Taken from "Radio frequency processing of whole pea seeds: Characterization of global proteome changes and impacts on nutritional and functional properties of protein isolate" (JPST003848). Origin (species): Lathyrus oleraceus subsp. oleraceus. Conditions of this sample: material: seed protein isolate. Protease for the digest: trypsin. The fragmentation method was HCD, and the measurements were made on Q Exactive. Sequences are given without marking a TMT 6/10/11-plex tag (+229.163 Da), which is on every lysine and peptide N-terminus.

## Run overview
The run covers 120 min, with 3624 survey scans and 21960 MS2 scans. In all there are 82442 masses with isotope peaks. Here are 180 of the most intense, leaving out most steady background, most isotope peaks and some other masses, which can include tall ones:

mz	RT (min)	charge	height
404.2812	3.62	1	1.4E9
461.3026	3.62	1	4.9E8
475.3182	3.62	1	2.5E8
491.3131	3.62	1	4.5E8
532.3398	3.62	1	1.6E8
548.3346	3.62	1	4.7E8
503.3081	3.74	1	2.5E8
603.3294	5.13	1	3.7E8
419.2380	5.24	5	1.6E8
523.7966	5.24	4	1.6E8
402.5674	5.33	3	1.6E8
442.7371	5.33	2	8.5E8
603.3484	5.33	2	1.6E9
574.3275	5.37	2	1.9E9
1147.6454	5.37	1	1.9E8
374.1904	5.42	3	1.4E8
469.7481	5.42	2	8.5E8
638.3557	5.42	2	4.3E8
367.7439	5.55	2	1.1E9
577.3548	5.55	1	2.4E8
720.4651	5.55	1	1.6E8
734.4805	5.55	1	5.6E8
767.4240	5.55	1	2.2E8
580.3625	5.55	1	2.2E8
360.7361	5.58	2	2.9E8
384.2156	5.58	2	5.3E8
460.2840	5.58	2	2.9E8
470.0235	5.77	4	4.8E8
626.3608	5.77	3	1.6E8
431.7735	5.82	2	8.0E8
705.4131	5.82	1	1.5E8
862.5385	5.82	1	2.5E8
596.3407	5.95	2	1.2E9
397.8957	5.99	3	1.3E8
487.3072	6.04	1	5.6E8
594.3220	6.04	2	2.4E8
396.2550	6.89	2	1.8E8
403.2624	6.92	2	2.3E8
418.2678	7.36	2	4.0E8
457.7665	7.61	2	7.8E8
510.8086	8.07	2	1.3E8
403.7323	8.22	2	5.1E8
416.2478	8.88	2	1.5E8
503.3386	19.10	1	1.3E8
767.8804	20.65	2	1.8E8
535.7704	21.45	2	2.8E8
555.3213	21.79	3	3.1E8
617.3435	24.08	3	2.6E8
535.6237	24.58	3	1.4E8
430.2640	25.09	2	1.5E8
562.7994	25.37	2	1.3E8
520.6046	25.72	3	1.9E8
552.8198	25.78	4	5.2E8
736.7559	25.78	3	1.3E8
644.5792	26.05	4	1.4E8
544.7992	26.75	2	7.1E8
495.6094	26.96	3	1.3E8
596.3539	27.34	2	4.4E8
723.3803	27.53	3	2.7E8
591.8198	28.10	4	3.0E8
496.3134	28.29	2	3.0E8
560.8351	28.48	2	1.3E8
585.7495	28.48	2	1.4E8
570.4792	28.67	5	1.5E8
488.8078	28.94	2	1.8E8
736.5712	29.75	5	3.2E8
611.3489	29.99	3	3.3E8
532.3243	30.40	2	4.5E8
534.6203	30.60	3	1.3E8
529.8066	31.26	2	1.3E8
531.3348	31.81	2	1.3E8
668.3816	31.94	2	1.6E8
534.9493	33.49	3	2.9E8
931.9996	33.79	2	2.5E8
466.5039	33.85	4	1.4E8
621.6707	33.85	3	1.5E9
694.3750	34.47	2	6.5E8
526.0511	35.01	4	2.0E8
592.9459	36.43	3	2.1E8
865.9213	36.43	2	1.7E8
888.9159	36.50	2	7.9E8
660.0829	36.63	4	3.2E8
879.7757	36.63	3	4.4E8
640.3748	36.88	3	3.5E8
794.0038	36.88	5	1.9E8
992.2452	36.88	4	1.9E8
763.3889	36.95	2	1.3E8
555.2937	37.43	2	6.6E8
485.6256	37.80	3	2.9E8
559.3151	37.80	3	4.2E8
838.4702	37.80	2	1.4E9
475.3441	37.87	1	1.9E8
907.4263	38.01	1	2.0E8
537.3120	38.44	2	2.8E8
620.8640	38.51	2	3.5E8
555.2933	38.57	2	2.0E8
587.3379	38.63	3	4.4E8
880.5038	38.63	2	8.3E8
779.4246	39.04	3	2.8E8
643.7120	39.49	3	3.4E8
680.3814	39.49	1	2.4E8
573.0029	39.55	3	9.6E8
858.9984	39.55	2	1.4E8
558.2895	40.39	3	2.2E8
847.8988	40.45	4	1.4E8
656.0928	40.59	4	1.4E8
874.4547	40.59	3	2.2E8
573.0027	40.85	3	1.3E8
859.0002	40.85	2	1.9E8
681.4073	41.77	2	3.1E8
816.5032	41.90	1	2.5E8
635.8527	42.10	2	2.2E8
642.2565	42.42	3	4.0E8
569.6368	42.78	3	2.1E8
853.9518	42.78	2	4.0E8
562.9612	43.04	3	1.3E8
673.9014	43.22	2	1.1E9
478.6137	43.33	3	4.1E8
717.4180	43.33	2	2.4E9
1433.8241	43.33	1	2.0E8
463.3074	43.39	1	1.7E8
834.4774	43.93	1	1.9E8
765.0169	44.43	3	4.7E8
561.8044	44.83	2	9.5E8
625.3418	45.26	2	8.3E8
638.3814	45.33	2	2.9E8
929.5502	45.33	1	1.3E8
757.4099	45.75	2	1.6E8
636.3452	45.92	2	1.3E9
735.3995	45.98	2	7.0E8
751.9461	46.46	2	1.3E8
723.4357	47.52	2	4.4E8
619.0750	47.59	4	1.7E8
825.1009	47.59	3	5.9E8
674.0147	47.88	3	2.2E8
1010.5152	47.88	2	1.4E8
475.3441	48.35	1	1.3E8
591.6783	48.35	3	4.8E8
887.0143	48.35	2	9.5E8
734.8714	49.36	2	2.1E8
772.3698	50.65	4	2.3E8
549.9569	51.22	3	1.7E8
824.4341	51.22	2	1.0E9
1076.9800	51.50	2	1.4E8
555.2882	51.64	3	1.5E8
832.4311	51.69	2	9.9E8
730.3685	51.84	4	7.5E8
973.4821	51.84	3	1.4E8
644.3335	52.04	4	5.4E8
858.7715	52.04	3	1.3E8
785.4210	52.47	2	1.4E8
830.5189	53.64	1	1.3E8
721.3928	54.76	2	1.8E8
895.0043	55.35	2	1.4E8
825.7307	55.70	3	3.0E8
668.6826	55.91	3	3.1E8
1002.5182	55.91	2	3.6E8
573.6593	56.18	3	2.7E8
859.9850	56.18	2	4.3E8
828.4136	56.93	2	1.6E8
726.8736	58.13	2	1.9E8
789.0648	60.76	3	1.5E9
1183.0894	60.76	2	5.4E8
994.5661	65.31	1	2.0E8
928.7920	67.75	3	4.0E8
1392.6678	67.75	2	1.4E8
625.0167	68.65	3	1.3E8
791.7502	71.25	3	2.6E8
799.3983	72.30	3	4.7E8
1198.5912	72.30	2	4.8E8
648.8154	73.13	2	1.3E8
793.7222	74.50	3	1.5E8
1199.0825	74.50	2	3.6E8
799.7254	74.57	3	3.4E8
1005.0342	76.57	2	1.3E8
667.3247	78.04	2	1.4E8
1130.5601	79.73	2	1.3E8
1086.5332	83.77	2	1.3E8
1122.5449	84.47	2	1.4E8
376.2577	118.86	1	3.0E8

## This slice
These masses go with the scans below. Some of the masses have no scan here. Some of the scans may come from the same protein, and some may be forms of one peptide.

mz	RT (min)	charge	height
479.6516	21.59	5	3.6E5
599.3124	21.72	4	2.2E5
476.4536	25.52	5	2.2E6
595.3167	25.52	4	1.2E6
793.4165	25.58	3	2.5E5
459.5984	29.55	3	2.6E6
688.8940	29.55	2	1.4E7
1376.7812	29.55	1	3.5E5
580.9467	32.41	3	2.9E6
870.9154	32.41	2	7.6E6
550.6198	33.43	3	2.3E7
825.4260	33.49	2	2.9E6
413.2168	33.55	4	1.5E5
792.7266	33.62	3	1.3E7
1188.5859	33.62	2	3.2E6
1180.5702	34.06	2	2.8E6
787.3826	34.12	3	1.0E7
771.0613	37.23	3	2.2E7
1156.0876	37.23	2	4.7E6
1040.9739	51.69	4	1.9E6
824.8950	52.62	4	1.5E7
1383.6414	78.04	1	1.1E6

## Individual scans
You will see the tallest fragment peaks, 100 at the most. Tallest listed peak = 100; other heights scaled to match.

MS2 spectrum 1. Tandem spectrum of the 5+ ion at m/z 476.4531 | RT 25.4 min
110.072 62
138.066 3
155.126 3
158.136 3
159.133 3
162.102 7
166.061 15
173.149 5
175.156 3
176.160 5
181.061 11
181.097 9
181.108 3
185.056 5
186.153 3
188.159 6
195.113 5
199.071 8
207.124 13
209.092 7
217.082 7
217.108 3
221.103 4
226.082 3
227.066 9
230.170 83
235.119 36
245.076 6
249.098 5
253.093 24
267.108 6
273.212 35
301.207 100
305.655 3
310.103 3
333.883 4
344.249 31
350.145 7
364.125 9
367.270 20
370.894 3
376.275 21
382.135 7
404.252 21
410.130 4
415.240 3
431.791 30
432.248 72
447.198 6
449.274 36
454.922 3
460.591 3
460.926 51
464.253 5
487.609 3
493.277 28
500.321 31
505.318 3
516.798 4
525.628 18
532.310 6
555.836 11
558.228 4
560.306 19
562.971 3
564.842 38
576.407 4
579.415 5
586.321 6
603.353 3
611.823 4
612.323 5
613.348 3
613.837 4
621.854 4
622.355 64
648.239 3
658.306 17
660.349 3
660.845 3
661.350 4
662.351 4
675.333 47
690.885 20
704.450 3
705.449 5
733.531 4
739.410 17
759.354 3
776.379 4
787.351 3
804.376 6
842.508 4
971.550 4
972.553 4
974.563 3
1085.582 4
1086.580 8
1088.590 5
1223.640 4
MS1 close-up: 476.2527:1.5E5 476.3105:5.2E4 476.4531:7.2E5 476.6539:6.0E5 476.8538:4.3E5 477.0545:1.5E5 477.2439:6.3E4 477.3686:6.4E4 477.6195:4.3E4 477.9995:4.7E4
Ion assignments: 301.207 -> b1 | 230.170 -> tag ion | 432.248 -> b2 | 622.355 -> y6^2 | 110.072 -> imm(H) | 460.926 -> y7^3 | 675.333 -> b4 | 564.842 -> y5^2 | 235.119 -> PH internal | 273.212 -> a1 | 500.321 -> y4^2 | 431.791 -> y3^2 | 493.277 -> y8^3 | 253.093 -> HD internal | 404.252 -> a2 | 376.275 -> y1 | 690.885 -> y7^2 | 367.270 -> y2^2 | 560.306 -> b3 | 525.628 -> y9^3 | 658.306 -> b4-NH3 | 739.410 -> y8^2 | 207.124 -> PH-CO internal | 555.836 -> y5-H2O^2 | 364.125 -> HDE-H2O internal | 227.066 -> DE-H2O internal | 350.145 -> PHD internal | 217.082 -> DE-CO internal | 382.135 -> HDE internal | 245.076 -> DE internal | 447.198 -> PPHD internal | 532.310 -> a3 | 267.108 -> EH internal | 804.376 -> b5 | 195.113 -> PP internal | 249.098 -> EH-H2O internal | 733.531 -> y2 | 333.883 -> y4^3 | 613.837 -> y6-NH3^2 | 776.379 -> a5 | 787.351 -> b5-NH3 | 415.240 -> y6^3 | 613.348 -> y6-H2O^2
Match: AMQDEPPHDEHEKK (0.99)
From: Low-temperature-induced 65 kDa protein (KIW84_012911, A0A9D5BIT4)

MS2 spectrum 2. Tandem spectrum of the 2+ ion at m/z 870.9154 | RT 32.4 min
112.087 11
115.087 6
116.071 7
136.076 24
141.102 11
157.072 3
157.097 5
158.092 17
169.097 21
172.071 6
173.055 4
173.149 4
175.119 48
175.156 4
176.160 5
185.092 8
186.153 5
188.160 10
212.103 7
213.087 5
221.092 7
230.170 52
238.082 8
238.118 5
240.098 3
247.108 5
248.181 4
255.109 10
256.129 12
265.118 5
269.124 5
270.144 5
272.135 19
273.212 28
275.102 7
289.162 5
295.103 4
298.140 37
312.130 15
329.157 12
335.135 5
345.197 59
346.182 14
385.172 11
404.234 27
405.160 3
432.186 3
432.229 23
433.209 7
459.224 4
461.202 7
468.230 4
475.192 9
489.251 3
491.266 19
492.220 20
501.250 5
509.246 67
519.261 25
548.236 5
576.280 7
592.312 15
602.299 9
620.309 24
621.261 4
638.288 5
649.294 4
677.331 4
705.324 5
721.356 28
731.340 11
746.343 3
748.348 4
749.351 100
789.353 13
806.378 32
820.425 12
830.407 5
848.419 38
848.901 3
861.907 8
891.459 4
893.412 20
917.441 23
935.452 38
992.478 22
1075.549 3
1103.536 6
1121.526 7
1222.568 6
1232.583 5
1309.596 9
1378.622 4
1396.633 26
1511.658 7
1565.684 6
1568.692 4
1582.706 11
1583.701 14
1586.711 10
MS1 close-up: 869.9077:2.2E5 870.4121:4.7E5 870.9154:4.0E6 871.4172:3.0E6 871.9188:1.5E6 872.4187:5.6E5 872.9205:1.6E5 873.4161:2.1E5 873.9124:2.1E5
Ion assignments: 749.351 -> b5 | 509.246 -> y4 | 345.197 -> b1 | 230.170 -> tag ion | 175.119 -> y1 | 848.419 -> b6 | 935.452 -> b7 | 298.140 -> PAE internal | 806.378 -> y7 | 721.356 -> a5 | 404.234 -> a2 | 1396.633 -> y13 | 519.261 -> b3 | 620.309 -> b4 | 136.076 -> imm(Y) | 917.441 -> b7-H2O | 432.229 -> b2 | 992.478 -> y9 | 169.097 -> PA internal | 893.412 -> y8 | 492.220 -> y4-NH3 | 272.135 -> y2-NH3 | 491.266 -> a3 | 158.092 -> y1-NH3 | 592.312 -> a4 | 346.182 -> y3 | 789.353 -> y7-NH3 | 329.157 -> y3-NH3 | 820.425 -> a6 | 256.129 -> SPA internal | 731.340 -> b5-H2O | 141.102 -> PA-CO internal | 385.172 -> SPAE internal | 112.087 -> imm(R-NH3) | 602.299 -> b4-H2O | 1309.596 -> y12 | 185.092 -> SP internal | 861.907 -> precursor-H2O^2 | 1121.526 -> y10 | 221.092 -> YG internal | 461.202 -> PAEY internal | 172.071 -> GN internal | 1103.536 -> b9 | 1222.568 -> y11 | 335.135 -> YGN internal | 830.407 -> b6-H2O | 1232.583 -> b10 | 238.118 -> SPA-H2O internal | 289.162 -> y2 | 638.288 -> y5 | 157.097 -> SP-CO internal | 501.250 -> b3-H2O | 1378.622 -> y13-H2O | 621.261 -> y5-NH3 | 405.160 -> SSTE internal | 1075.549 -> a9
Match: DSSTEVSPAEYGNR (0.99)
From: Low-temperature-induced 65 kDa protein (KIW84_012911, A0A9D5BIT4)

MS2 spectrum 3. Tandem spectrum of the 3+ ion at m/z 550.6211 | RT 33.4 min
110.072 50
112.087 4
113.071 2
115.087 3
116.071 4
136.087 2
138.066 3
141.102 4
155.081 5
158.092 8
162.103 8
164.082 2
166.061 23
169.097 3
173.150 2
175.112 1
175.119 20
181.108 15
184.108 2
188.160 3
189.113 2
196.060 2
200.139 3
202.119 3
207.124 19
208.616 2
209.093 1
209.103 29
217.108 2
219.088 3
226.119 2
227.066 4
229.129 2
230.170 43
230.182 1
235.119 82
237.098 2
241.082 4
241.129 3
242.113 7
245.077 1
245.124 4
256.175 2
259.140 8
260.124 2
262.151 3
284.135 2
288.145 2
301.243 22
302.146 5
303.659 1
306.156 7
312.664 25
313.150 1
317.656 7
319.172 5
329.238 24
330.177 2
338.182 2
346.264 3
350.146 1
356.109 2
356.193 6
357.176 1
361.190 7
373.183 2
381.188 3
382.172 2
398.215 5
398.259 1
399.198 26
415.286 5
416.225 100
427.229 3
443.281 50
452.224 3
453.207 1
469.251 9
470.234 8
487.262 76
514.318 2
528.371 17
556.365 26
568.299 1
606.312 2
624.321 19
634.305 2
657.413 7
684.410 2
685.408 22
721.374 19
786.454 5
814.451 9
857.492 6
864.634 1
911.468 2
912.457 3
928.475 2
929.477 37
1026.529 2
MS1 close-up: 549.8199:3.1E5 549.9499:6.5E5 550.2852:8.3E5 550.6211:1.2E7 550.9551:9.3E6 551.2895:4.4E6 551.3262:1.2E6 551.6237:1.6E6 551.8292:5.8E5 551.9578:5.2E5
Ion assignments: 416.225 -> y4 | 235.119 -> PH internal | 487.262 -> y5 | 443.281 -> b2 | 110.072 -> imm(H) | 230.170 -> tag ion | 929.477 -> b6 | 209.103 -> HA internal | 556.365 -> b3 | 399.198 -> y4-NH3 | 312.664 -> y6^2 | 329.238 -> b1 | 685.408 -> b4 | 301.243 -> a1 | 175.119 -> y1 | 207.124 -> PH-CO internal | 721.374 -> y7 | 624.321 -> y6 | 528.371 -> a3 | 181.108 -> HA-CO internal | 469.251 -> y5-H2O | 814.451 -> b5 | 158.092 -> y1-NH3 | 470.234 -> y5-NH3 | 306.156 -> PHA internal | 242.113 -> PGS internal | 361.190 -> y7^2 | 657.413 -> a4 | 415.286 -> a2 | 398.215 -> y4-H2O | 302.146 -> y3-NH3 | 155.081 -> PG internal | 786.454 -> a5 | 319.172 -> y3 | 141.102 -> AP-CO internal | 245.124 -> y2-NH3 | 112.087 -> imm(R-NH3) | 227.066 -> ED-H2O internal | 169.097 -> AP internal | 912.457 -> b6-NH3 | 262.151 -> y2 | 911.468 -> b6-H2O | 208.616 -> y4^2 | 226.119 -> APG internal | 606.312 -> y6-H2O | 1026.529 -> b7 | 313.150 -> APGS internal | 357.176 -> NLE internal | 245.077 -> ED internal | 350.146 -> DPH internal | 303.659 -> y6-H2O^2
Match: VNLEEDPHAPGSR (0.99)
From: Low-temperature-induced 65 kDa protein (KIW84_012911, A0A9D5BIT4)

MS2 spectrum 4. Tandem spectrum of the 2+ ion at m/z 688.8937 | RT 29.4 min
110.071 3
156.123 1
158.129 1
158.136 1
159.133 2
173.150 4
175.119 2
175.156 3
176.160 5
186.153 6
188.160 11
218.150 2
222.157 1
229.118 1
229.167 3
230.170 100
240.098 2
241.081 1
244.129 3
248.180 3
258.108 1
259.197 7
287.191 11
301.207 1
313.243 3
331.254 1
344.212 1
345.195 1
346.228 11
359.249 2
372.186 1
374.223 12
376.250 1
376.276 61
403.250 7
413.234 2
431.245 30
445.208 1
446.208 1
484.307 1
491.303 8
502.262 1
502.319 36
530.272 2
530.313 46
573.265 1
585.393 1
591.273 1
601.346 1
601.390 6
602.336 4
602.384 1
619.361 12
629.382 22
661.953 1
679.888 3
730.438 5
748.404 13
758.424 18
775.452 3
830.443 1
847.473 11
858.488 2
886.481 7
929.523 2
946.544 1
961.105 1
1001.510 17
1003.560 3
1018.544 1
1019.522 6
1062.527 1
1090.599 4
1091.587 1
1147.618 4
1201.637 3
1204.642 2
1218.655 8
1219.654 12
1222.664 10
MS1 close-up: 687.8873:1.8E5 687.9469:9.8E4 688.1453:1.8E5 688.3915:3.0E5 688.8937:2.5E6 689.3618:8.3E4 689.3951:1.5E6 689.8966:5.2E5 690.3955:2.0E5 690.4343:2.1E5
Ion assignments: 230.170 -> tag ion | 376.276 -> y1 | 530.313 -> b4 | 502.319 -> a4 | 431.245 -> b3 | 629.382 -> b5 | 758.424 -> b6 | 1001.510 -> b8 | 748.404 -> y4 | 619.361 -> y3 | 374.223 -> b2 | 346.228 -> a2 | 287.191 -> b1 | 847.473 -> y5 | 491.303 -> y2 | 403.250 -> a3 | 886.481 -> b7 | 259.197 -> a1 | 601.390 -> a5 | 602.336 -> y3-NH3 | 1090.599 -> y8 | 1003.560 -> y7 | 244.129 -> SGV internal | 679.888 -> precursor-H2O^2 | 858.488 -> a7 | 240.098 -> EQ-H2O internal | 359.249 -> y1-NH3 | 413.234 -> b3-H2O | 830.443 -> y5-NH3 | 946.544 -> y6 | 229.118 -> VE internal | 601.346 -> y3-H2O | 258.108 -> EQ internal
Match: GSGVVEQDK (0.99)
From: Low-temperature-induced 65 kDa protein (KIW84_012911, A0A9D5BIT4)

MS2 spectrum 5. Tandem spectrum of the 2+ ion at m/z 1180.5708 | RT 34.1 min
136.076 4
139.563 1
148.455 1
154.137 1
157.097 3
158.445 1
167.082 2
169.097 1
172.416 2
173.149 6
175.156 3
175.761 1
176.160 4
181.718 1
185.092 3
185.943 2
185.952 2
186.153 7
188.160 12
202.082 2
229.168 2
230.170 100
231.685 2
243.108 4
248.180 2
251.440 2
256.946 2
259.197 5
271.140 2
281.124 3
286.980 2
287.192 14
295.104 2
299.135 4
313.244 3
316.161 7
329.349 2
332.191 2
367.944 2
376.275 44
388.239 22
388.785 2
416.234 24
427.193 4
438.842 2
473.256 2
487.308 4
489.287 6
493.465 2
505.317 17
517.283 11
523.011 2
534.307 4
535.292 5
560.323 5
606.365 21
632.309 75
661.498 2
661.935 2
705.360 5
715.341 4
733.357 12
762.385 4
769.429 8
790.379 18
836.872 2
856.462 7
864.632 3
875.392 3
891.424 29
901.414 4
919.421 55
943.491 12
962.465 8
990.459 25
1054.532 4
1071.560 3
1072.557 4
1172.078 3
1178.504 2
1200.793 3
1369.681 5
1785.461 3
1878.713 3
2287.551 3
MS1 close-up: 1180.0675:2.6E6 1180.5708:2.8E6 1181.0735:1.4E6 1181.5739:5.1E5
Ion assignments: 230.170 -> tag ion | 632.309 -> b4 | 919.421 -> b7 | 376.275 -> y1 | 891.424 -> a7 | 990.459 -> b8 | 416.234 -> b2 | 388.239 -> a2 | 606.365 -> y3 | 790.379 -> b6 | 505.317 -> y2 | 287.192 -> b1 | 733.357 -> b5 | 943.491 -> y6 | 517.283 -> b3 | 769.429 -> y4 | 962.465 -> a8 | 856.462 -> y5 | 489.287 -> a3 | 259.197 -> a1 | 705.360 -> a5 | 1369.681 -> y10 | 243.108 -> NQ internal | 427.193 -> PSNQ internal | 1054.532 -> y7-NH3 | 299.135 -> PSN internal | 901.414 -> b7-H2O | 136.076 -> imm(Y) | 715.341 -> b5-H2O | 762.385 -> a6 | 1072.557 -> y7+i | 487.308 -> y2-H2O | 1071.560 -> y7 | 185.092 -> PS internal | 281.124 -> PSN-H2O internal | 157.097 -> PS-CO internal | 167.082 -> PS-H2O internal | 202.082 -> SN internal | 169.097 -> AP internal
Match: GETDTGEAPSNQSSYTEK isolated at M+1 (0.99)
From: Low-temperature-induced 65 kDa protein (KIW84_012911, A0A9D5BIT4)

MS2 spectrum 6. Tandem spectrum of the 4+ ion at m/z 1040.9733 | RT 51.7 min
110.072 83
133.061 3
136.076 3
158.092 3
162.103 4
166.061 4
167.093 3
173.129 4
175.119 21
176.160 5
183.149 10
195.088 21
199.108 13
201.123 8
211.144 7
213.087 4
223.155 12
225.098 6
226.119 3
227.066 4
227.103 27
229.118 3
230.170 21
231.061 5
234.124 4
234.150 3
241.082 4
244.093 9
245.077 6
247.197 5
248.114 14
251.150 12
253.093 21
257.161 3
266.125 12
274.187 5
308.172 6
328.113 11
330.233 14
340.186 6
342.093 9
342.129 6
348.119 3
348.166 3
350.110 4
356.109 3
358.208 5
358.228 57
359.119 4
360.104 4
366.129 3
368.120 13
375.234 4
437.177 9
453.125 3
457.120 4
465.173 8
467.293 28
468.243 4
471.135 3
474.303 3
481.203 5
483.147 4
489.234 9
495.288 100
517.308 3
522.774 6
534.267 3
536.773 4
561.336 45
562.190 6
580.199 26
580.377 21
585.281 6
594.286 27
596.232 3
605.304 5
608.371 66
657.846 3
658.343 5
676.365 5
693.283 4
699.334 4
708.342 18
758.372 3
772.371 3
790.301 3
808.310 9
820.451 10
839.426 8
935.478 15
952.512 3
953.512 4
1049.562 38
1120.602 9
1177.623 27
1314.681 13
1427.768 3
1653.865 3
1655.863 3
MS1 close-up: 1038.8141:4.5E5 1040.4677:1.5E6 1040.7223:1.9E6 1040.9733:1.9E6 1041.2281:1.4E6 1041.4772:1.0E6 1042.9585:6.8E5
Ion assignments: 495.288 -> b2 | 110.072 -> imm(H) | 608.371 -> b3 | 358.228 -> b1 | 561.336 -> y5 | 1049.562 -> y9 | 467.293 -> a2 | 227.103 -> PE internal | 594.286 -> b8^2 | 1177.623 -> y11 | 580.199 -> PDDHD internal | 580.377 -> a3 | 175.119 -> y1 | 195.088 -> HG internal | 253.093 -> DH internal | 230.170 -> tag ion | 708.342 -> b10^2 | 935.478 -> b6 | 330.233 -> a1 | 368.120 -> DDH internal | 1314.681 -> y12 | 199.108 -> PE-CO internal | 266.125 -> HGA internal | 251.150 -> HI internal | 223.155 -> HI-CO internal | 328.113 -> PDD internal | 183.149 -> IP-CO internal | 820.451 -> b5 | 342.093 -> EDD-H2O internal | 244.093 -> DQ internal | 1120.602 -> y10 | 489.234 -> PIYD internal | 201.123 -> VT internal | 839.426 -> y7 | 465.173 -> PDDH internal | 211.144 -> IP internal | 340.186 -> PEI internal | 308.172 -> IHG internal | 225.098 -> DH-CO internal | 585.281 -> b8-H2O^2 | 342.129 -> DPE internal | 245.077 -> ED internal | 676.365 -> y6 | 481.203 -> DHDL internal | 231.061 -> DD internal | 274.187 -> y2 | 605.304 -> PEIHGA internal | 358.208 -> y3-NH3 | 658.343 -> y12^2+i | 693.283 -> PDDHDL internal | 360.104 -> EDD internal | 173.129 -> VT-CO internal | 953.512 -> y8+i | 536.773 -> b7^2 | 213.087 -> PD internal | 227.066 -> ED-H2O internal | 699.334 -> b10-H2O^2 | 468.243 -> b6^2 | 483.147 -> DDHD internal | 375.234 -> y3 | 359.119 -> DDQ internal | 348.119 -> YDS-H2O internal | 158.092 -> y1-NH3 | 1653.865 -> y15 | 534.267 -> PEIHG internal | 657.846 -> y12^2 | 167.093 -> HG-CO internal | 474.303 -> y4 | 952.512 -> y8 | 366.129 -> YDS internal | 1427.768 -> y13 | 136.076 -> imm(Y) | 257.161 -> y2-NH3 | 229.118 -> DL internal | 226.119 -> GAP internal | 772.371 -> b11^2
Match: QHIPDDHDLDQEDDEDDQDPEIHGAPIYDSVTVR isolated at M+3 (0.95)
From: Low-temperature-induced 65 kDa protein (KIW84_012911, A0A9D5BIT4)

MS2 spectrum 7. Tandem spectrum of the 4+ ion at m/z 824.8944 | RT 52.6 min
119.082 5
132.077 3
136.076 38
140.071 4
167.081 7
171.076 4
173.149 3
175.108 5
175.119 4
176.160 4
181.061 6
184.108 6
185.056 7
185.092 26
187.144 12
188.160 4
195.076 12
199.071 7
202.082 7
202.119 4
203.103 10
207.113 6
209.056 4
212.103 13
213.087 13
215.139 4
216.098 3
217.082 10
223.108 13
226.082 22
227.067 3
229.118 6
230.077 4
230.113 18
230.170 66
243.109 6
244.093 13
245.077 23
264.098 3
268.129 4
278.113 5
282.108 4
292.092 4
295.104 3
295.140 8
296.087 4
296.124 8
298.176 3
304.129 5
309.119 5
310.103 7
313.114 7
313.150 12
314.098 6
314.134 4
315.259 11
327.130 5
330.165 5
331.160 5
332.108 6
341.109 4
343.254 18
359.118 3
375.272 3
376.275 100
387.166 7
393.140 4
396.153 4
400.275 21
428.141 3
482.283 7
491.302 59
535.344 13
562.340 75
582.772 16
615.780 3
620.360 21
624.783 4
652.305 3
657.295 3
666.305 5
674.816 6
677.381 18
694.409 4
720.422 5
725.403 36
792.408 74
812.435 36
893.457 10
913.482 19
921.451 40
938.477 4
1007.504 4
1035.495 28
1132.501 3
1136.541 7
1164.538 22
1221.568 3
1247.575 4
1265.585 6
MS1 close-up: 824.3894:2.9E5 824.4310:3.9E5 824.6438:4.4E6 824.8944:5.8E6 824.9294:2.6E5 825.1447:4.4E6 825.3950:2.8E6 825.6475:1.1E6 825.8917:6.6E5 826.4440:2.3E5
Ion assignments: 376.275 -> y1 | 562.340 -> y3 | 792.408 -> b6 | 230.170 -> tag ion | 491.302 -> y2 | 921.451 -> b7 | 136.076 -> imm(Y) | 725.403 -> y4 | 812.435 -> y5 | 1035.495 -> b8 | 185.092 -> TT-H2O internal | 245.077 -> DE internal | 1164.538 -> b9 | 226.082 -> EN-H2O internal | 400.275 -> b2 | 620.360 -> b4 | 913.482 -> y6 | 343.254 -> b1 | 677.381 -> b5 | 230.113 -> TQ internal | 212.103 -> TQ-H2O internal | 535.344 -> a3 | 244.093 -> EN internal | 187.144 -> TI-CO internal | 313.150 -> TTQ-H2O internal | 315.259 -> a1 | 217.082 -> ES internal | 203.103 -> TT internal | 893.457 -> a7 | 199.071 -> ES-H2O internal | 202.082 -> SN internal | 1136.541 -> a9 | 243.109 -> NQ internal | 229.118 -> ID internal | 314.098 -> DES-H2O internal | 1265.585 -> b10 | 332.108 -> DES internal | 175.108 -> TT-CO internal | 330.165 -> TID internal | 278.113 -> GYG internal | 331.160 -> TTQ internal | 1247.575 -> b10-H2O | 393.140 -> YGGD internal | 1007.504 -> a8 | 230.077 -> GGD internal | 341.109 -> DEN-H2O internal | 215.139 -> TI internal | 202.119 -> TQ-CO internal | 227.067 -> DE-H2O internal | 216.098 -> EN-CO internal | 359.118 -> DEN internal
Match: LGYGGDENETTQTTIDESNQTSYADK isolated at M+1 (0.95)
From: Low-temperature-induced 65 kDa protein (KIW84_012911, A0A9D5BIT4)

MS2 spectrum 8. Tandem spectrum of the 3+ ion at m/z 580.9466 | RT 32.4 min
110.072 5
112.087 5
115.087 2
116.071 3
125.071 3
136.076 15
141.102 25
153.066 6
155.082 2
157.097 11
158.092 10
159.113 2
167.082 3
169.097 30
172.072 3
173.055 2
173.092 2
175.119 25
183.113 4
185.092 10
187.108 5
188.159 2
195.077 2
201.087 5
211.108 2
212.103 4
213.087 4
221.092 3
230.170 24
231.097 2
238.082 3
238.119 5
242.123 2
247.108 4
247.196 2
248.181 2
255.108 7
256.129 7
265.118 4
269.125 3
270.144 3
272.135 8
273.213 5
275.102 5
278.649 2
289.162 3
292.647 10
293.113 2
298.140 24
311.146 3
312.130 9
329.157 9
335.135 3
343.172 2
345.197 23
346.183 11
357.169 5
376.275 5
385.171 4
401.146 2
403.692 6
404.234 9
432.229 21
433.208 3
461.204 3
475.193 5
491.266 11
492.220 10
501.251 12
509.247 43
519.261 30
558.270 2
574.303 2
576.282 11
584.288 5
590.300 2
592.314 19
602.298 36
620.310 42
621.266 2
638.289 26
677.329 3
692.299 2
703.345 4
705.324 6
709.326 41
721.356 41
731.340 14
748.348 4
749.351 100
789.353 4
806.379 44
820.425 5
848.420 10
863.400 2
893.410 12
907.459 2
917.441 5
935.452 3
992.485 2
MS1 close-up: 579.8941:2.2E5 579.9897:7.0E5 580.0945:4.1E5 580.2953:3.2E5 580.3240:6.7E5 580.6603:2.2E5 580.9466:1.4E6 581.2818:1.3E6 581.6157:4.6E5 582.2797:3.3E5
Same neutral mass as scan 2, in a different charge state and at about the same time. The peaks in common include that scan's y1, y2, y3, y4, y5, y7, y8 and y9.
Ion assignments: 749.351 -> b5 | 806.379 -> y7 | 509.247 -> y4 | 620.310 -> b4 | 709.326 -> y6 | 721.356 -> a5 | 602.298 -> b4-H2O | 169.097 -> PA internal | 519.261 -> b3 | 638.289 -> y5 | 141.102 -> PA-CO internal | 175.119 -> y1 | 298.140 -> PAE internal | 230.170 -> tag ion | 345.197 -> b1 | 432.229 -> b2 | 592.314 -> a4 | 136.076 -> imm(Y) | 731.340 -> b5-H2O | 893.410 -> y8 | 501.251 -> b3-H2O | 346.183 -> y3 | 157.097 -> SP-CO internal | 491.266 -> a3 | 492.220 -> y4-NH3 | 848.420 -> b6 | 185.092 -> SP internal | 158.092 -> y1-NH3 | 329.157 -> y3-NH3 | 404.234 -> a2 | 272.135 -> y2-NH3 | 256.129 -> SPA internal | 403.692 -> y7^2 | 820.425 -> a6 | 187.108 -> VS internal | 112.087 -> imm(R-NH3) | 275.102 -> EY-H2O internal | 238.119 -> SPA-H2O internal | 201.087 -> AE internal | 917.441 -> b7-H2O | 385.171 -> SPAE internal | 265.118 -> EY-CO internal | 789.353 -> y7-NH3 | 213.087 -> TE-H2O internal | 335.135 -> YGN internal | 221.092 -> YG internal | 172.072 -> GN internal | 935.452 -> b7 | 167.082 -> SP-H2O internal | 289.162 -> y2 | 461.204 -> PAEY internal | 173.092 -> AE-CO internal | 621.266 -> y5-NH3 | 692.299 -> y6-NH3 | 992.485 -> y9 | 159.113 -> VS-CO internal | 293.113 -> EY internal | 231.097 -> TE internal | 907.459 -> a7
Match: DSSTEVSPAEYGNR (0.99)
From: Low-temperature-induced 65 kDa protein (KIW84_012911, A0A9D5BIT4)

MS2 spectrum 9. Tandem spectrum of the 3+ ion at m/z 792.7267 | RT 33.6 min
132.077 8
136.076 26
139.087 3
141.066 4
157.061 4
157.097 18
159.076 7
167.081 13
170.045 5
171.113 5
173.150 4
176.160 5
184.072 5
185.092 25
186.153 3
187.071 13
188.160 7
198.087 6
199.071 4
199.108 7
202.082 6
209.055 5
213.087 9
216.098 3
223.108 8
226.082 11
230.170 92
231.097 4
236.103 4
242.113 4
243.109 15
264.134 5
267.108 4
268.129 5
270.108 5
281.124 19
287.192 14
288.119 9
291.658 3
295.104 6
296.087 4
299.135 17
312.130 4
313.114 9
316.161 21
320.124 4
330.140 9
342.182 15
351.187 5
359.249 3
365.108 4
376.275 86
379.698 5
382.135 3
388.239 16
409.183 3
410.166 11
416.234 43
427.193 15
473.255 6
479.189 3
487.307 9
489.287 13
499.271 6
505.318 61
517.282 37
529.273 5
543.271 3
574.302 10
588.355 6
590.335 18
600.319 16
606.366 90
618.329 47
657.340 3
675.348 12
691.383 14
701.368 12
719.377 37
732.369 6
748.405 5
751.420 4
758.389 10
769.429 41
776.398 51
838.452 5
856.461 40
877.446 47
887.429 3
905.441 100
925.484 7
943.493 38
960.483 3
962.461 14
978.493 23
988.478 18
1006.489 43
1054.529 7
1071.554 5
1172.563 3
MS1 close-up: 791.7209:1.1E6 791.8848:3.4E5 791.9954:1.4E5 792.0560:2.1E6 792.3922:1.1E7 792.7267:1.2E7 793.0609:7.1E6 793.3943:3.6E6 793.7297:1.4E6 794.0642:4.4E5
Ion assignments: 905.441 -> b7 | 230.170 -> tag ion | 606.366 -> y3 | 376.275 -> y1 | 505.318 -> y2 | 776.398 -> b6 | 877.446 -> a7 | 618.329 -> b4 | 1006.489 -> b8 | 416.234 -> b2 | 769.429 -> y4 | 856.461 -> y5 | 943.493 -> y6 | 517.282 -> b3 | 719.377 -> b5 | 136.076 -> imm(Y) | 185.092 -> PS internal | 978.493 -> a8 | 281.124 -> PSN-H2O internal | 157.097 -> PS-CO internal | 988.478 -> b8-H2O | 590.335 -> a4 | 299.135 -> PSN internal | 388.239 -> a2 | 600.319 -> b4-H2O | 243.109 -> NQ internal | 427.193 -> PSNQ internal | 287.192 -> b1 | 691.383 -> a5 | 167.081 -> PS-H2O internal | 187.071 -> GE internal | 489.287 -> a3 | 701.368 -> b5-H2O | 758.389 -> b6-H2O | 487.307 -> y2-H2O | 213.087 -> ET-H2O internal | 288.119 -> TGE internal | 330.140 -> SNQ internal | 159.076 -> TG internal | 1054.529 -> y7-NH3 | 199.108 -> TP internal | 925.484 -> y6-H2O | 499.271 -> b3-H2O | 588.355 -> y3-H2O | 198.087 -> QS-H2O internal | 202.082 -> SN internal | 270.108 -> TGE-H2O internal | 184.072 -> SN-H2O internal | 171.113 -> TP-CO internal | 748.405 -> a6 | 1071.554 -> y7 | 838.452 -> y5-H2O | 312.130 -> SNQ-H2O internal | 231.097 -> ET internal | 141.066 -> TG-H2O internal | 751.420 -> y4-H2O | 216.098 -> QS internal | 887.429 -> b7-H2O | 1172.563 -> b10-H2O | 359.249 -> y1-NH3
Match: GETTTGETPSNQSSYTEK isolated at M+1 (0.98)
From: Low-temperature-induced 65 kDa protein (KIW84_012911, A0A9D5BIT4)

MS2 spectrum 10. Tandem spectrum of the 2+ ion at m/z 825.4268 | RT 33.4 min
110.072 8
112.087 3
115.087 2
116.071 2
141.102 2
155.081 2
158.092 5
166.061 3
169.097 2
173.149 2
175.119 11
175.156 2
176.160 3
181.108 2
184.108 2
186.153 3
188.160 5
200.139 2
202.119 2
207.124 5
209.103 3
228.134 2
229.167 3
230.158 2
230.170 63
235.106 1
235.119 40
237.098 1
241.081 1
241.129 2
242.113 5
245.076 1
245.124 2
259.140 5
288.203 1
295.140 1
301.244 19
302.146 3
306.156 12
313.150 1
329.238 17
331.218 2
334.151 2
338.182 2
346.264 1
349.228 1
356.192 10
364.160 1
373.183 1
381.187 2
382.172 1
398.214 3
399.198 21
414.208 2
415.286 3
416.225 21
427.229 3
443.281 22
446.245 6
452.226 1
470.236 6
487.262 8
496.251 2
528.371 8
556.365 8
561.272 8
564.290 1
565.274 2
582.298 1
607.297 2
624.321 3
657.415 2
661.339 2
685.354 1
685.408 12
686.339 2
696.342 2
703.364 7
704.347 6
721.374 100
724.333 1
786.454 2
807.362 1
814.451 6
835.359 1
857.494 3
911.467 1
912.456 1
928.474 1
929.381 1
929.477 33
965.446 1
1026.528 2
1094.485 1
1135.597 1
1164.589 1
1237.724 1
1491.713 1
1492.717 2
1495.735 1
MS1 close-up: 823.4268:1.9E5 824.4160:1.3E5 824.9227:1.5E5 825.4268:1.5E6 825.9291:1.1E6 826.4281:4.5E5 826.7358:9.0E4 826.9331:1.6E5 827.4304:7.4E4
Same neutral mass as scan 3, in a different charge state and at about the same time. Shared peaks include that scan's b5, b6, b7, y1, y4, y5, y6 and y7.
Ion assignments: 721.374 -> y7 | 230.170 -> tag ion | 235.119 -> PH internal | 929.477 -> b6 | 443.281 -> b2 | 416.225 -> y4 | 399.198 -> y4-NH3 | 301.244 -> a1 | 329.238 -> b1 | 685.408 -> b4 | 306.156 -> PHA internal | 175.119 -> y1 | 487.262 -> y5 | 556.365 -> b3 | 528.371 -> a3 | 110.072 -> imm(H) | 703.364 -> y7-H2O | 470.236 -> y5-NH3 | 704.347 -> y7-NH3 | 814.451 -> b5 | 207.124 -> PH-CO internal | 242.113 -> PGS internal | 158.092 -> y1-NH3 | 415.286 -> a2 | 302.146 -> y3-NH3 | 398.214 -> y4-H2O | 624.321 -> y6 | 209.103 -> HA internal | 112.087 -> imm(R-NH3) | 200.139 -> NL-CO internal | 228.134 -> NL internal | 786.454 -> a5 | 155.081 -> PG internal | 657.415 -> a4 | 1026.528 -> b7 | 245.124 -> y2-NH3 | 181.108 -> HA-CO internal | 169.097 -> AP internal | 607.297 -> y6-NH3 | 141.102 -> AP-CO internal | 686.339 -> b11-NH3^2 | 1094.485 -> y10 | 582.298 -> b8^2 | 911.467 -> b6-H2O | 912.456 -> b6-NH3 | 313.150 -> APGS internal | 245.076 -> ED internal | 965.446 -> y9
Match: VNLEEDPHAPGSR (0.99)
From: Low-temperature-induced 65 kDa protein (KIW84_012911, A0A9D5BIT4)

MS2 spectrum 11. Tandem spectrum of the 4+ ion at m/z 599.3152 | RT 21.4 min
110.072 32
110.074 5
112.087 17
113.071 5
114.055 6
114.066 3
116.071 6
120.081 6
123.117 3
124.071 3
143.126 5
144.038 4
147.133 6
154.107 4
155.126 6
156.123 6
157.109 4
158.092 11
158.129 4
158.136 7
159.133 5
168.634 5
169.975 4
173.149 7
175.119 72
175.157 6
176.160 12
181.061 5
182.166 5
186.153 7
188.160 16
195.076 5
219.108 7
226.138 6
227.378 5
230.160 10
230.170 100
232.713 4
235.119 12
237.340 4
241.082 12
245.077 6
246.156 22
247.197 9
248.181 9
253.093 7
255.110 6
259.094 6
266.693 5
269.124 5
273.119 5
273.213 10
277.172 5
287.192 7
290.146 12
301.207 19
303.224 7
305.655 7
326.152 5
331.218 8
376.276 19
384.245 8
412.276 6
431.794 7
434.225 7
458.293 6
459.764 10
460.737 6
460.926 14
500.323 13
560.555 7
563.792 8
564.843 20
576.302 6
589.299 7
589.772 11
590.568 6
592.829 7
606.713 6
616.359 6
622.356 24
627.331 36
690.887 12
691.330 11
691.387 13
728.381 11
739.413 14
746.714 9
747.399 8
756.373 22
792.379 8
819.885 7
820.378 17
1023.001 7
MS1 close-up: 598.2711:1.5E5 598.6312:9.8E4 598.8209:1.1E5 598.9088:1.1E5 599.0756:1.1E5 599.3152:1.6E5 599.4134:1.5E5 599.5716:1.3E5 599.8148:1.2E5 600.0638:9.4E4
Compared with scan 1, this peptide measures about 16.00 Da heavier. The peaks in common include that scan's y1, y3^2, y4^2, y5^2, y6^2, y7^2, y7^3 and y8^2. Moved by the same mass: that scan's b3 to 576.302, b4 to 691.330, b5 to 820.378.
Ion assignments: 230.170 -> tag ion | 627.331 -> b4-CH4SO | 110.072 -> imm(H) | 622.356 -> y6^2 | 756.373 -> b5-CH4SO | 564.843 -> y5^2 | 376.276 -> y1 | 301.207 -> b1 | 820.378 -> b5 | 739.413 -> y8^2 | 460.926 -> y7^3 | 691.387 -> y7^2+i | 500.323 -> y4^2 | 690.887 -> y7^2 | 691.330 -> b4 | 273.213 -> a1 | 384.245 -> b2-CH4SO | 792.379 -> a5 | 431.794 -> y3^2 | 576.302 -> b3
Match: AM(ox)QDEPPHDEHEKK (0.99)
From: Low-temperature-induced 65 kDa protein (KIW84_012911, A0A9D5BIT4)

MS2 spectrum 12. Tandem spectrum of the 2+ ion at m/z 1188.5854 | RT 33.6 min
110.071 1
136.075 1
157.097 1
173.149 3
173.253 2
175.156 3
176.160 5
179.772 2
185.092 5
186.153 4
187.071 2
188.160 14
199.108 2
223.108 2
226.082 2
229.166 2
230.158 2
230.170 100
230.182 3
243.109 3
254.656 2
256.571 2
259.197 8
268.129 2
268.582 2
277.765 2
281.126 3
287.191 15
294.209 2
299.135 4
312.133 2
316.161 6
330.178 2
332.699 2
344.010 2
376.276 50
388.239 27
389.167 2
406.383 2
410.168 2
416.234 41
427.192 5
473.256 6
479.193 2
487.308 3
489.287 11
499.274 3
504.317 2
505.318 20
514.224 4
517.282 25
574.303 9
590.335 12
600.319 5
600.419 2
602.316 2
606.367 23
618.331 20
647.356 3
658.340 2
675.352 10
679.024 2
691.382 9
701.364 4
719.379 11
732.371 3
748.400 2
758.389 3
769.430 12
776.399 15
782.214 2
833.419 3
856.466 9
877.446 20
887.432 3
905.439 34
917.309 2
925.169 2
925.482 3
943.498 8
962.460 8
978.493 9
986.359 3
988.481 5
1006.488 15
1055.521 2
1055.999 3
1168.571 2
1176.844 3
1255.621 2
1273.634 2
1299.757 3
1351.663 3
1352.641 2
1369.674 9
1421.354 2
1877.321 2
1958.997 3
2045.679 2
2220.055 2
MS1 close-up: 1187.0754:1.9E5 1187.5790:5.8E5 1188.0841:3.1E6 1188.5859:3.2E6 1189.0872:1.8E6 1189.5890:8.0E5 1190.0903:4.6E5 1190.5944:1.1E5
Ion assignments: 230.170 -> tag ion | 376.276 -> y1 | 416.234 -> b2 | 905.439 -> b7 | 388.239 -> a2 | 517.282 -> b3 | 606.367 -> y3 | 877.446 -> a7 | 505.318 -> y2 | 618.331 -> b4 | 1006.488 -> b8 | 287.191 -> b1 | 776.399 -> b6 | 590.335 -> a4 | 769.430 -> y4 | 489.287 -> a3 | 719.379 -> b5 | 691.382 -> a5 | 856.466 -> y5 | 978.493 -> a8 | 1369.674 -> y10 | 943.498 -> y6 | 259.197 -> a1 | 185.092 -> PS internal | 600.319 -> b4-H2O | 988.481 -> b8-H2O | 427.192 -> PSNQ internal | 701.364 -> b5-H2O | 514.224 -> PSNQS internal | 299.135 -> PSN internal | 487.308 -> y2-H2O | 1351.663 -> y10-H2O | 758.389 -> b6-H2O | 887.432 -> b7-H2O | 243.109 -> NQ internal | 499.274 -> b3-H2O | 281.126 -> PSN-H2O internal | 925.482 -> y6-H2O | 1168.571 -> y8-NH3 | 748.400 -> a6 | 199.108 -> TP internal | 389.167 -> TTGE internal | 187.071 -> GE internal | 136.075 -> imm(Y) | 157.097 -> PS-CO internal
Match: GETTTGETPSNQSSYTEK isolated at M+1 (0.99)
From: Low-temperature-induced 65 kDa protein (KIW84_012911, A0A9D5BIT4)

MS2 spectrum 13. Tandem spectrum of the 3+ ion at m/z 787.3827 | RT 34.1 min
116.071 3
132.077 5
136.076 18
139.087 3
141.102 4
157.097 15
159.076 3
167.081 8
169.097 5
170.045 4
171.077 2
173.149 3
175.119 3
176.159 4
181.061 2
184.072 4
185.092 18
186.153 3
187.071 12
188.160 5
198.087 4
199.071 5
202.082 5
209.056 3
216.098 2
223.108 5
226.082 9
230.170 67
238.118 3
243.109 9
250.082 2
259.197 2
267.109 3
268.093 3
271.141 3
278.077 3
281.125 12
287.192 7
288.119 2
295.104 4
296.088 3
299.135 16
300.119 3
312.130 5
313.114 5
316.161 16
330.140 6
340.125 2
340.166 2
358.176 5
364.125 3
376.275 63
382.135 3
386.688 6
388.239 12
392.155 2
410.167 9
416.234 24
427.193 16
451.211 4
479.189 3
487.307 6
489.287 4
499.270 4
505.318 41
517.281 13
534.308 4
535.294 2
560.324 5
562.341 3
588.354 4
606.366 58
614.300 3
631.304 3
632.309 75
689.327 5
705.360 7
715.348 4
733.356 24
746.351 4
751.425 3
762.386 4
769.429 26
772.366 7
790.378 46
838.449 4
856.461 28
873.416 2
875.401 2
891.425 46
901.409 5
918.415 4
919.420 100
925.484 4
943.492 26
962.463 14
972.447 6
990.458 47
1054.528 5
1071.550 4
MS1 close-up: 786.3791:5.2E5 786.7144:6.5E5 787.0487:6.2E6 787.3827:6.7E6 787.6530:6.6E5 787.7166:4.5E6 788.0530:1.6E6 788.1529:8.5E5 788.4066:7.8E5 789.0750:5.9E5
Ion assignments: 919.420 -> b7 | 632.309 -> b4 | 230.170 -> tag ion | 376.275 -> y1 | 606.366 -> y3 | 990.458 -> b8 | 891.425 -> a7 | 790.378 -> b6 | 505.318 -> y2 | 856.461 -> y5 | 943.492 -> y6 | 769.429 -> y4 | 416.234 -> b2 | 733.356 -> b5 | 185.092 -> PS internal | 136.076 -> imm(Y) | 299.135 -> PSN internal | 427.193 -> PSNQ internal | 157.097 -> PS-CO internal | 962.463 -> a8 | 517.281 -> b3 | 281.125 -> PSN-H2O internal | 388.239 -> a2 | 187.071 -> GE internal | 243.109 -> NQ internal | 167.081 -> PS-H2O internal | 287.192 -> b1 | 705.360 -> a5 | 772.366 -> b6-H2O | 330.140 -> SNQ internal | 972.447 -> y16^2 | 487.307 -> y2-H2O | 901.409 -> b7-H2O | 202.082 -> SN internal | 312.130 -> SNQ-H2O internal | 169.097 -> AP internal | 1054.528 -> y7-NH3 | 1071.550 -> y7 | 141.102 -> AP-CO internal | 838.449 -> y5-H2O | 184.072 -> SN-H2O internal | 762.386 -> a6 | 198.087 -> QS-H2O internal | 499.270 -> b3-H2O | 588.354 -> y3-H2O | 925.484 -> y6-H2O | 715.348 -> b5-H2O | 489.287 -> a3 | 751.425 -> y4-H2O | 614.300 -> b4-H2O | 159.076 -> TG internal | 288.119 -> TGE internal | 259.197 -> a1 | 216.098 -> QS internal
Match: GETDTGEAPSNQSSYTEK isolated at M+1 (0.95); or GETDTGEAPSN(deam)QSSYTEK (0.05)
Either deamidation, or the instrument picked a heavier isotope.
From: Low-temperature-induced 65 kDa protein (KIW84_012911, A0A9D5BIT4)

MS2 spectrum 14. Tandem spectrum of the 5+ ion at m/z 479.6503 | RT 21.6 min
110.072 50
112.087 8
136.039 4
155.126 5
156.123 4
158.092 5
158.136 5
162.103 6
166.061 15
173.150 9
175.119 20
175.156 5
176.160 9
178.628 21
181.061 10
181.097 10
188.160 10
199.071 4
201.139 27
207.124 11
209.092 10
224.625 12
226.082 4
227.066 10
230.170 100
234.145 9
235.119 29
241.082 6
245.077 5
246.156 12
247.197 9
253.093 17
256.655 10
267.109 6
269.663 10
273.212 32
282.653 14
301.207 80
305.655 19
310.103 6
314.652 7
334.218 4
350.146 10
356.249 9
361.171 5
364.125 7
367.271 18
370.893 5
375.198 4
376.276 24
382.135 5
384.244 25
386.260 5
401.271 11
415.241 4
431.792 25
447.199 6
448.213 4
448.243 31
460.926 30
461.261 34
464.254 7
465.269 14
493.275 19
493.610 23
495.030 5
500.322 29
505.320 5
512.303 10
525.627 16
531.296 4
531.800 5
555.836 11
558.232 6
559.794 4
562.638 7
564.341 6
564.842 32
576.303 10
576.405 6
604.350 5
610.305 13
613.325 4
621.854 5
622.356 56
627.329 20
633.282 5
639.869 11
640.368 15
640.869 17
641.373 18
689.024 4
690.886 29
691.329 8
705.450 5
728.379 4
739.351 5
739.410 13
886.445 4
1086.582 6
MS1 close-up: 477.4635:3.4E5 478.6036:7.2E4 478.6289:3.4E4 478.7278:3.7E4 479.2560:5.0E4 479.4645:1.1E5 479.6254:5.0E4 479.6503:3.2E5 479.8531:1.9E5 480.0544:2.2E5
Same neutral mass as scan 11, at another charge and at about the same time. Shared peaks include scan 11's y1, y3^2, y4^2, y5^2, y6^2, y7^2, y7^3 and y8^2.
Ion assignments: 230.170 -> tag ion | 301.207 -> b1 | 622.356 -> y6^2 | 110.072 -> imm(H) | 461.261 -> y7^3+i | 273.212 -> a1 | 564.842 -> y5^2 | 448.243 -> b2 | 460.926 -> y7^3 | 690.886 -> y7^2 | 500.322 -> y4^2 | 431.792 -> y3^2 | 384.244 -> b2-CH4SO | 376.276 -> y1 | 493.610 -> y8^3+i | 627.329 -> b4-CH4SO | 493.275 -> y8^3 | 367.271 -> y2^2 | 525.627 -> y9^3 | 739.410 -> y8^2 | 555.836 -> y5-H2O^2 | 576.303 -> b3 | 350.146 -> PHD internal | 512.303 -> b3-CH4SO | 691.329 -> b4 | 364.125 -> HDE-H2O internal | 447.199 -> PPHD internal | 382.135 -> HDE internal | 415.241 -> y6^3
Match: AM(ox)QDEPPHDEHEKK (0.90)
From: Low-temperature-induced 65 kDa protein (KIW84_012911, A0A9D5BIT4)

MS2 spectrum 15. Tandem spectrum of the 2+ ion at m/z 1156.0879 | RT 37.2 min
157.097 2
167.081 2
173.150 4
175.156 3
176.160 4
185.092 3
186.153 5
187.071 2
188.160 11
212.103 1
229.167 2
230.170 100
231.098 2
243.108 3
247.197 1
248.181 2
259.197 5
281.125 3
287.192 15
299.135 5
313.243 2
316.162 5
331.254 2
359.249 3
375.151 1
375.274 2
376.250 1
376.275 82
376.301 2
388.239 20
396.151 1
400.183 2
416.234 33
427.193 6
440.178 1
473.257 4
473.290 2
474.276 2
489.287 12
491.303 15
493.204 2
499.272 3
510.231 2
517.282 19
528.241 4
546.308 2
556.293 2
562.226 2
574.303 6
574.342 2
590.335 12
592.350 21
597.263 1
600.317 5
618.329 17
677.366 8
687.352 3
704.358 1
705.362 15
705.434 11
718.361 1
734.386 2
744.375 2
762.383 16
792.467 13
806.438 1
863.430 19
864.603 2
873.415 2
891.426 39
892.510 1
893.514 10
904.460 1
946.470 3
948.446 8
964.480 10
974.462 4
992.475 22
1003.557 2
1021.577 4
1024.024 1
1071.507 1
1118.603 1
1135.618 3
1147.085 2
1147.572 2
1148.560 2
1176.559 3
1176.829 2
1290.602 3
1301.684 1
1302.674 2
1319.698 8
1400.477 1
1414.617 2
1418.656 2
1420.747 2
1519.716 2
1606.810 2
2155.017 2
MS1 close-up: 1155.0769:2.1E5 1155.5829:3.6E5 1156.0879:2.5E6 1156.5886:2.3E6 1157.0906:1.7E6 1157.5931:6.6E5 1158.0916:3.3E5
Ion assignments: 230.170 -> tag ion | 376.275 -> y1 | 891.426 -> b7 | 416.234 -> b2 | 992.475 -> b8 | 592.350 -> y3 | 388.239 -> a2 | 517.282 -> b3 | 863.430 -> a7 | 618.329 -> b4 | 762.383 -> b6 | 705.362 -> b5 | 491.303 -> y2 | 287.192 -> b1 | 792.467 -> y5 | 590.335 -> a4 | 489.287 -> a3 | 705.434 -> y4 | 964.480 -> a8 | 893.514 -> y6 | 677.366 -> a5 | 1319.698 -> y10 | 427.193 -> PSNQ internal | 600.317 -> b4-H2O | 299.135 -> PSN internal | 259.197 -> a1 | 974.462 -> b8-H2O | 528.241 -> PSNQT internal | 1021.577 -> y7 | 281.125 -> PSN-H2O internal | 1135.618 -> y8 | 687.352 -> b5-H2O | 499.272 -> b3-H2O | 1176.559 -> b10 | 185.092 -> PS internal | 243.108 -> NQ internal | 1290.602 -> b11 | 359.249 -> y1-NH3 | 1302.674 -> y10-NH3 | 167.081 -> PS-H2O internal | 744.375 -> b6-H2O | 1418.656 -> b12 | 1147.572 -> precursor-NH3^2 | 1147.085 -> precursor-H2O^2 | 1519.716 -> b13 | 187.071 -> GE internal | 734.386 -> a6 | 574.342 -> y3-H2O | 157.097 -> PS-CO internal | 1148.560 -> a10 | 1003.557 -> y7-H2O | 1420.747 -> y11 | 474.276 -> y2-NH3 | 231.098 -> ET internal | 400.183 -> TPSN internal | 473.290 -> y2-H2O | 873.415 -> b7-H2O | 1606.810 -> y13 | 1301.684 -> y10-H2O | 375.151 -> TSGE internal | 1071.507 -> b9-H2O
Match: GETTSGETPSNQTSLTDK (0.99)
From: Low-temperature-induced 65 kDa protein (KIW84_012911, A0A9D5BIT4)

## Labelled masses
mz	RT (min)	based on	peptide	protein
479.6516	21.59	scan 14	AM(ox)QDEPPHDEHEKK	Low-temperature-induced 65 kDa protein (A0A9D5BIT4)
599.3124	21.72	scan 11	AM(ox)QDEPPHDEHEKK	Low-temperature-induced 65 kDa protein (A0A9D5BIT4)
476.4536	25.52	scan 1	AMQDEPPHDEHEKK	Low-temperature-induced 65 kDa protein (A0A9D5BIT4)
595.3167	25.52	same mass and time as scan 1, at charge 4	AMQDEPPHDEHEKK	Low-temperature-induced 65 kDa protein (A0A9D5BIT4)
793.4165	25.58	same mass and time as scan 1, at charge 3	AMQDEPPHDEHEKK	Low-temperature-induced 65 kDa protein (A0A9D5BIT4)
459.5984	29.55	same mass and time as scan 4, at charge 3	GSGVVEQDK	Low-temperature-induced 65 kDa protein (A0A9D5BIT4)
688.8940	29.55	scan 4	GSGVVEQDK	Low-temperature-induced 65 kDa protein (A0A9D5BIT4)
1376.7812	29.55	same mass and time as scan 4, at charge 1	GSGVVEQDK	Low-temperature-induced 65 kDa protein (A0A9D5BIT4)
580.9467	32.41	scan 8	DSSTEVSPAEYGNR	Low-temperature-induced 65 kDa protein (A0A9D5BIT4)
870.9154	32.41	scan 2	DSSTEVSPAEYGNR	Low-temperature-induced 65 kDa protein (A0A9D5BIT4)
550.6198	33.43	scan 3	VNLEEDPHAPGSR	Low-temperature-induced 65 kDa protein (A0A9D5BIT4)
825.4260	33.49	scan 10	VNLEEDPHAPGSR	Low-temperature-induced 65 kDa protein (A0A9D5BIT4)
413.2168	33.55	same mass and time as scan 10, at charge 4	VNLEEDPHAPGSR	Low-temperature-induced 65 kDa protein (A0A9D5BIT4)
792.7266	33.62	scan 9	GETTTGETPSNQSSYTEK isolated at M+1	Low-temperature-induced 65 kDa protein (A0A9D5BIT4)
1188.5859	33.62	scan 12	GETTTGETPSNQSSYTEK isolated at M+1	Low-temperature-induced 65 kDa protein (A0A9D5BIT4)
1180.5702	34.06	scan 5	GETDTGEAPSNQSSYTEK isolated at M+1	Low-temperature-induced 65 kDa protein (A0A9D5BIT4)
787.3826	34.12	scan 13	GETDTGEAPSNQSSYTEK isolated at M+1	Low-temperature-induced 65 kDa protein (A0A9D5BIT4)
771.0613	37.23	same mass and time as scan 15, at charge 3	GETTSGETPSNQTSLTDK	Low-temperature-induced 65 kDa protein (A0A9D5BIT4)
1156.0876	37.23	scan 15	GETTSGETPSNQTSLTDK	Low-temperature-induced 65 kDa protein (A0A9D5BIT4)
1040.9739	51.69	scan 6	QHIPDDHDLDQEDDEDDQDPEIHGAPIYDSVTVR isolated at M+3	Low-temperature-induced 65 kDa protein (A0A9D5BIT4)
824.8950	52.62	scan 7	LGYGGDENETTQTTIDESNQTSYADK isolated at M+1	Low-temperature-induced 65 kDa protein (A0A9D5BIT4)
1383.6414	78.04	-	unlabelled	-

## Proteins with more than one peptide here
- Scans 1, 2, 3, 4, 5, 6, 7, 8, 9, 10, 11, 12, 13, 14 and 15: 9 peptides of Low-temperature-induced 65 kDa protein (KIW84_012911, A0A9D5BIT4). These scans cover residues 5-18, 62-95, 136-148, 619-644, 670-687, 716-733, 762-779, 856-869 and 888-896 of its 1036 residues.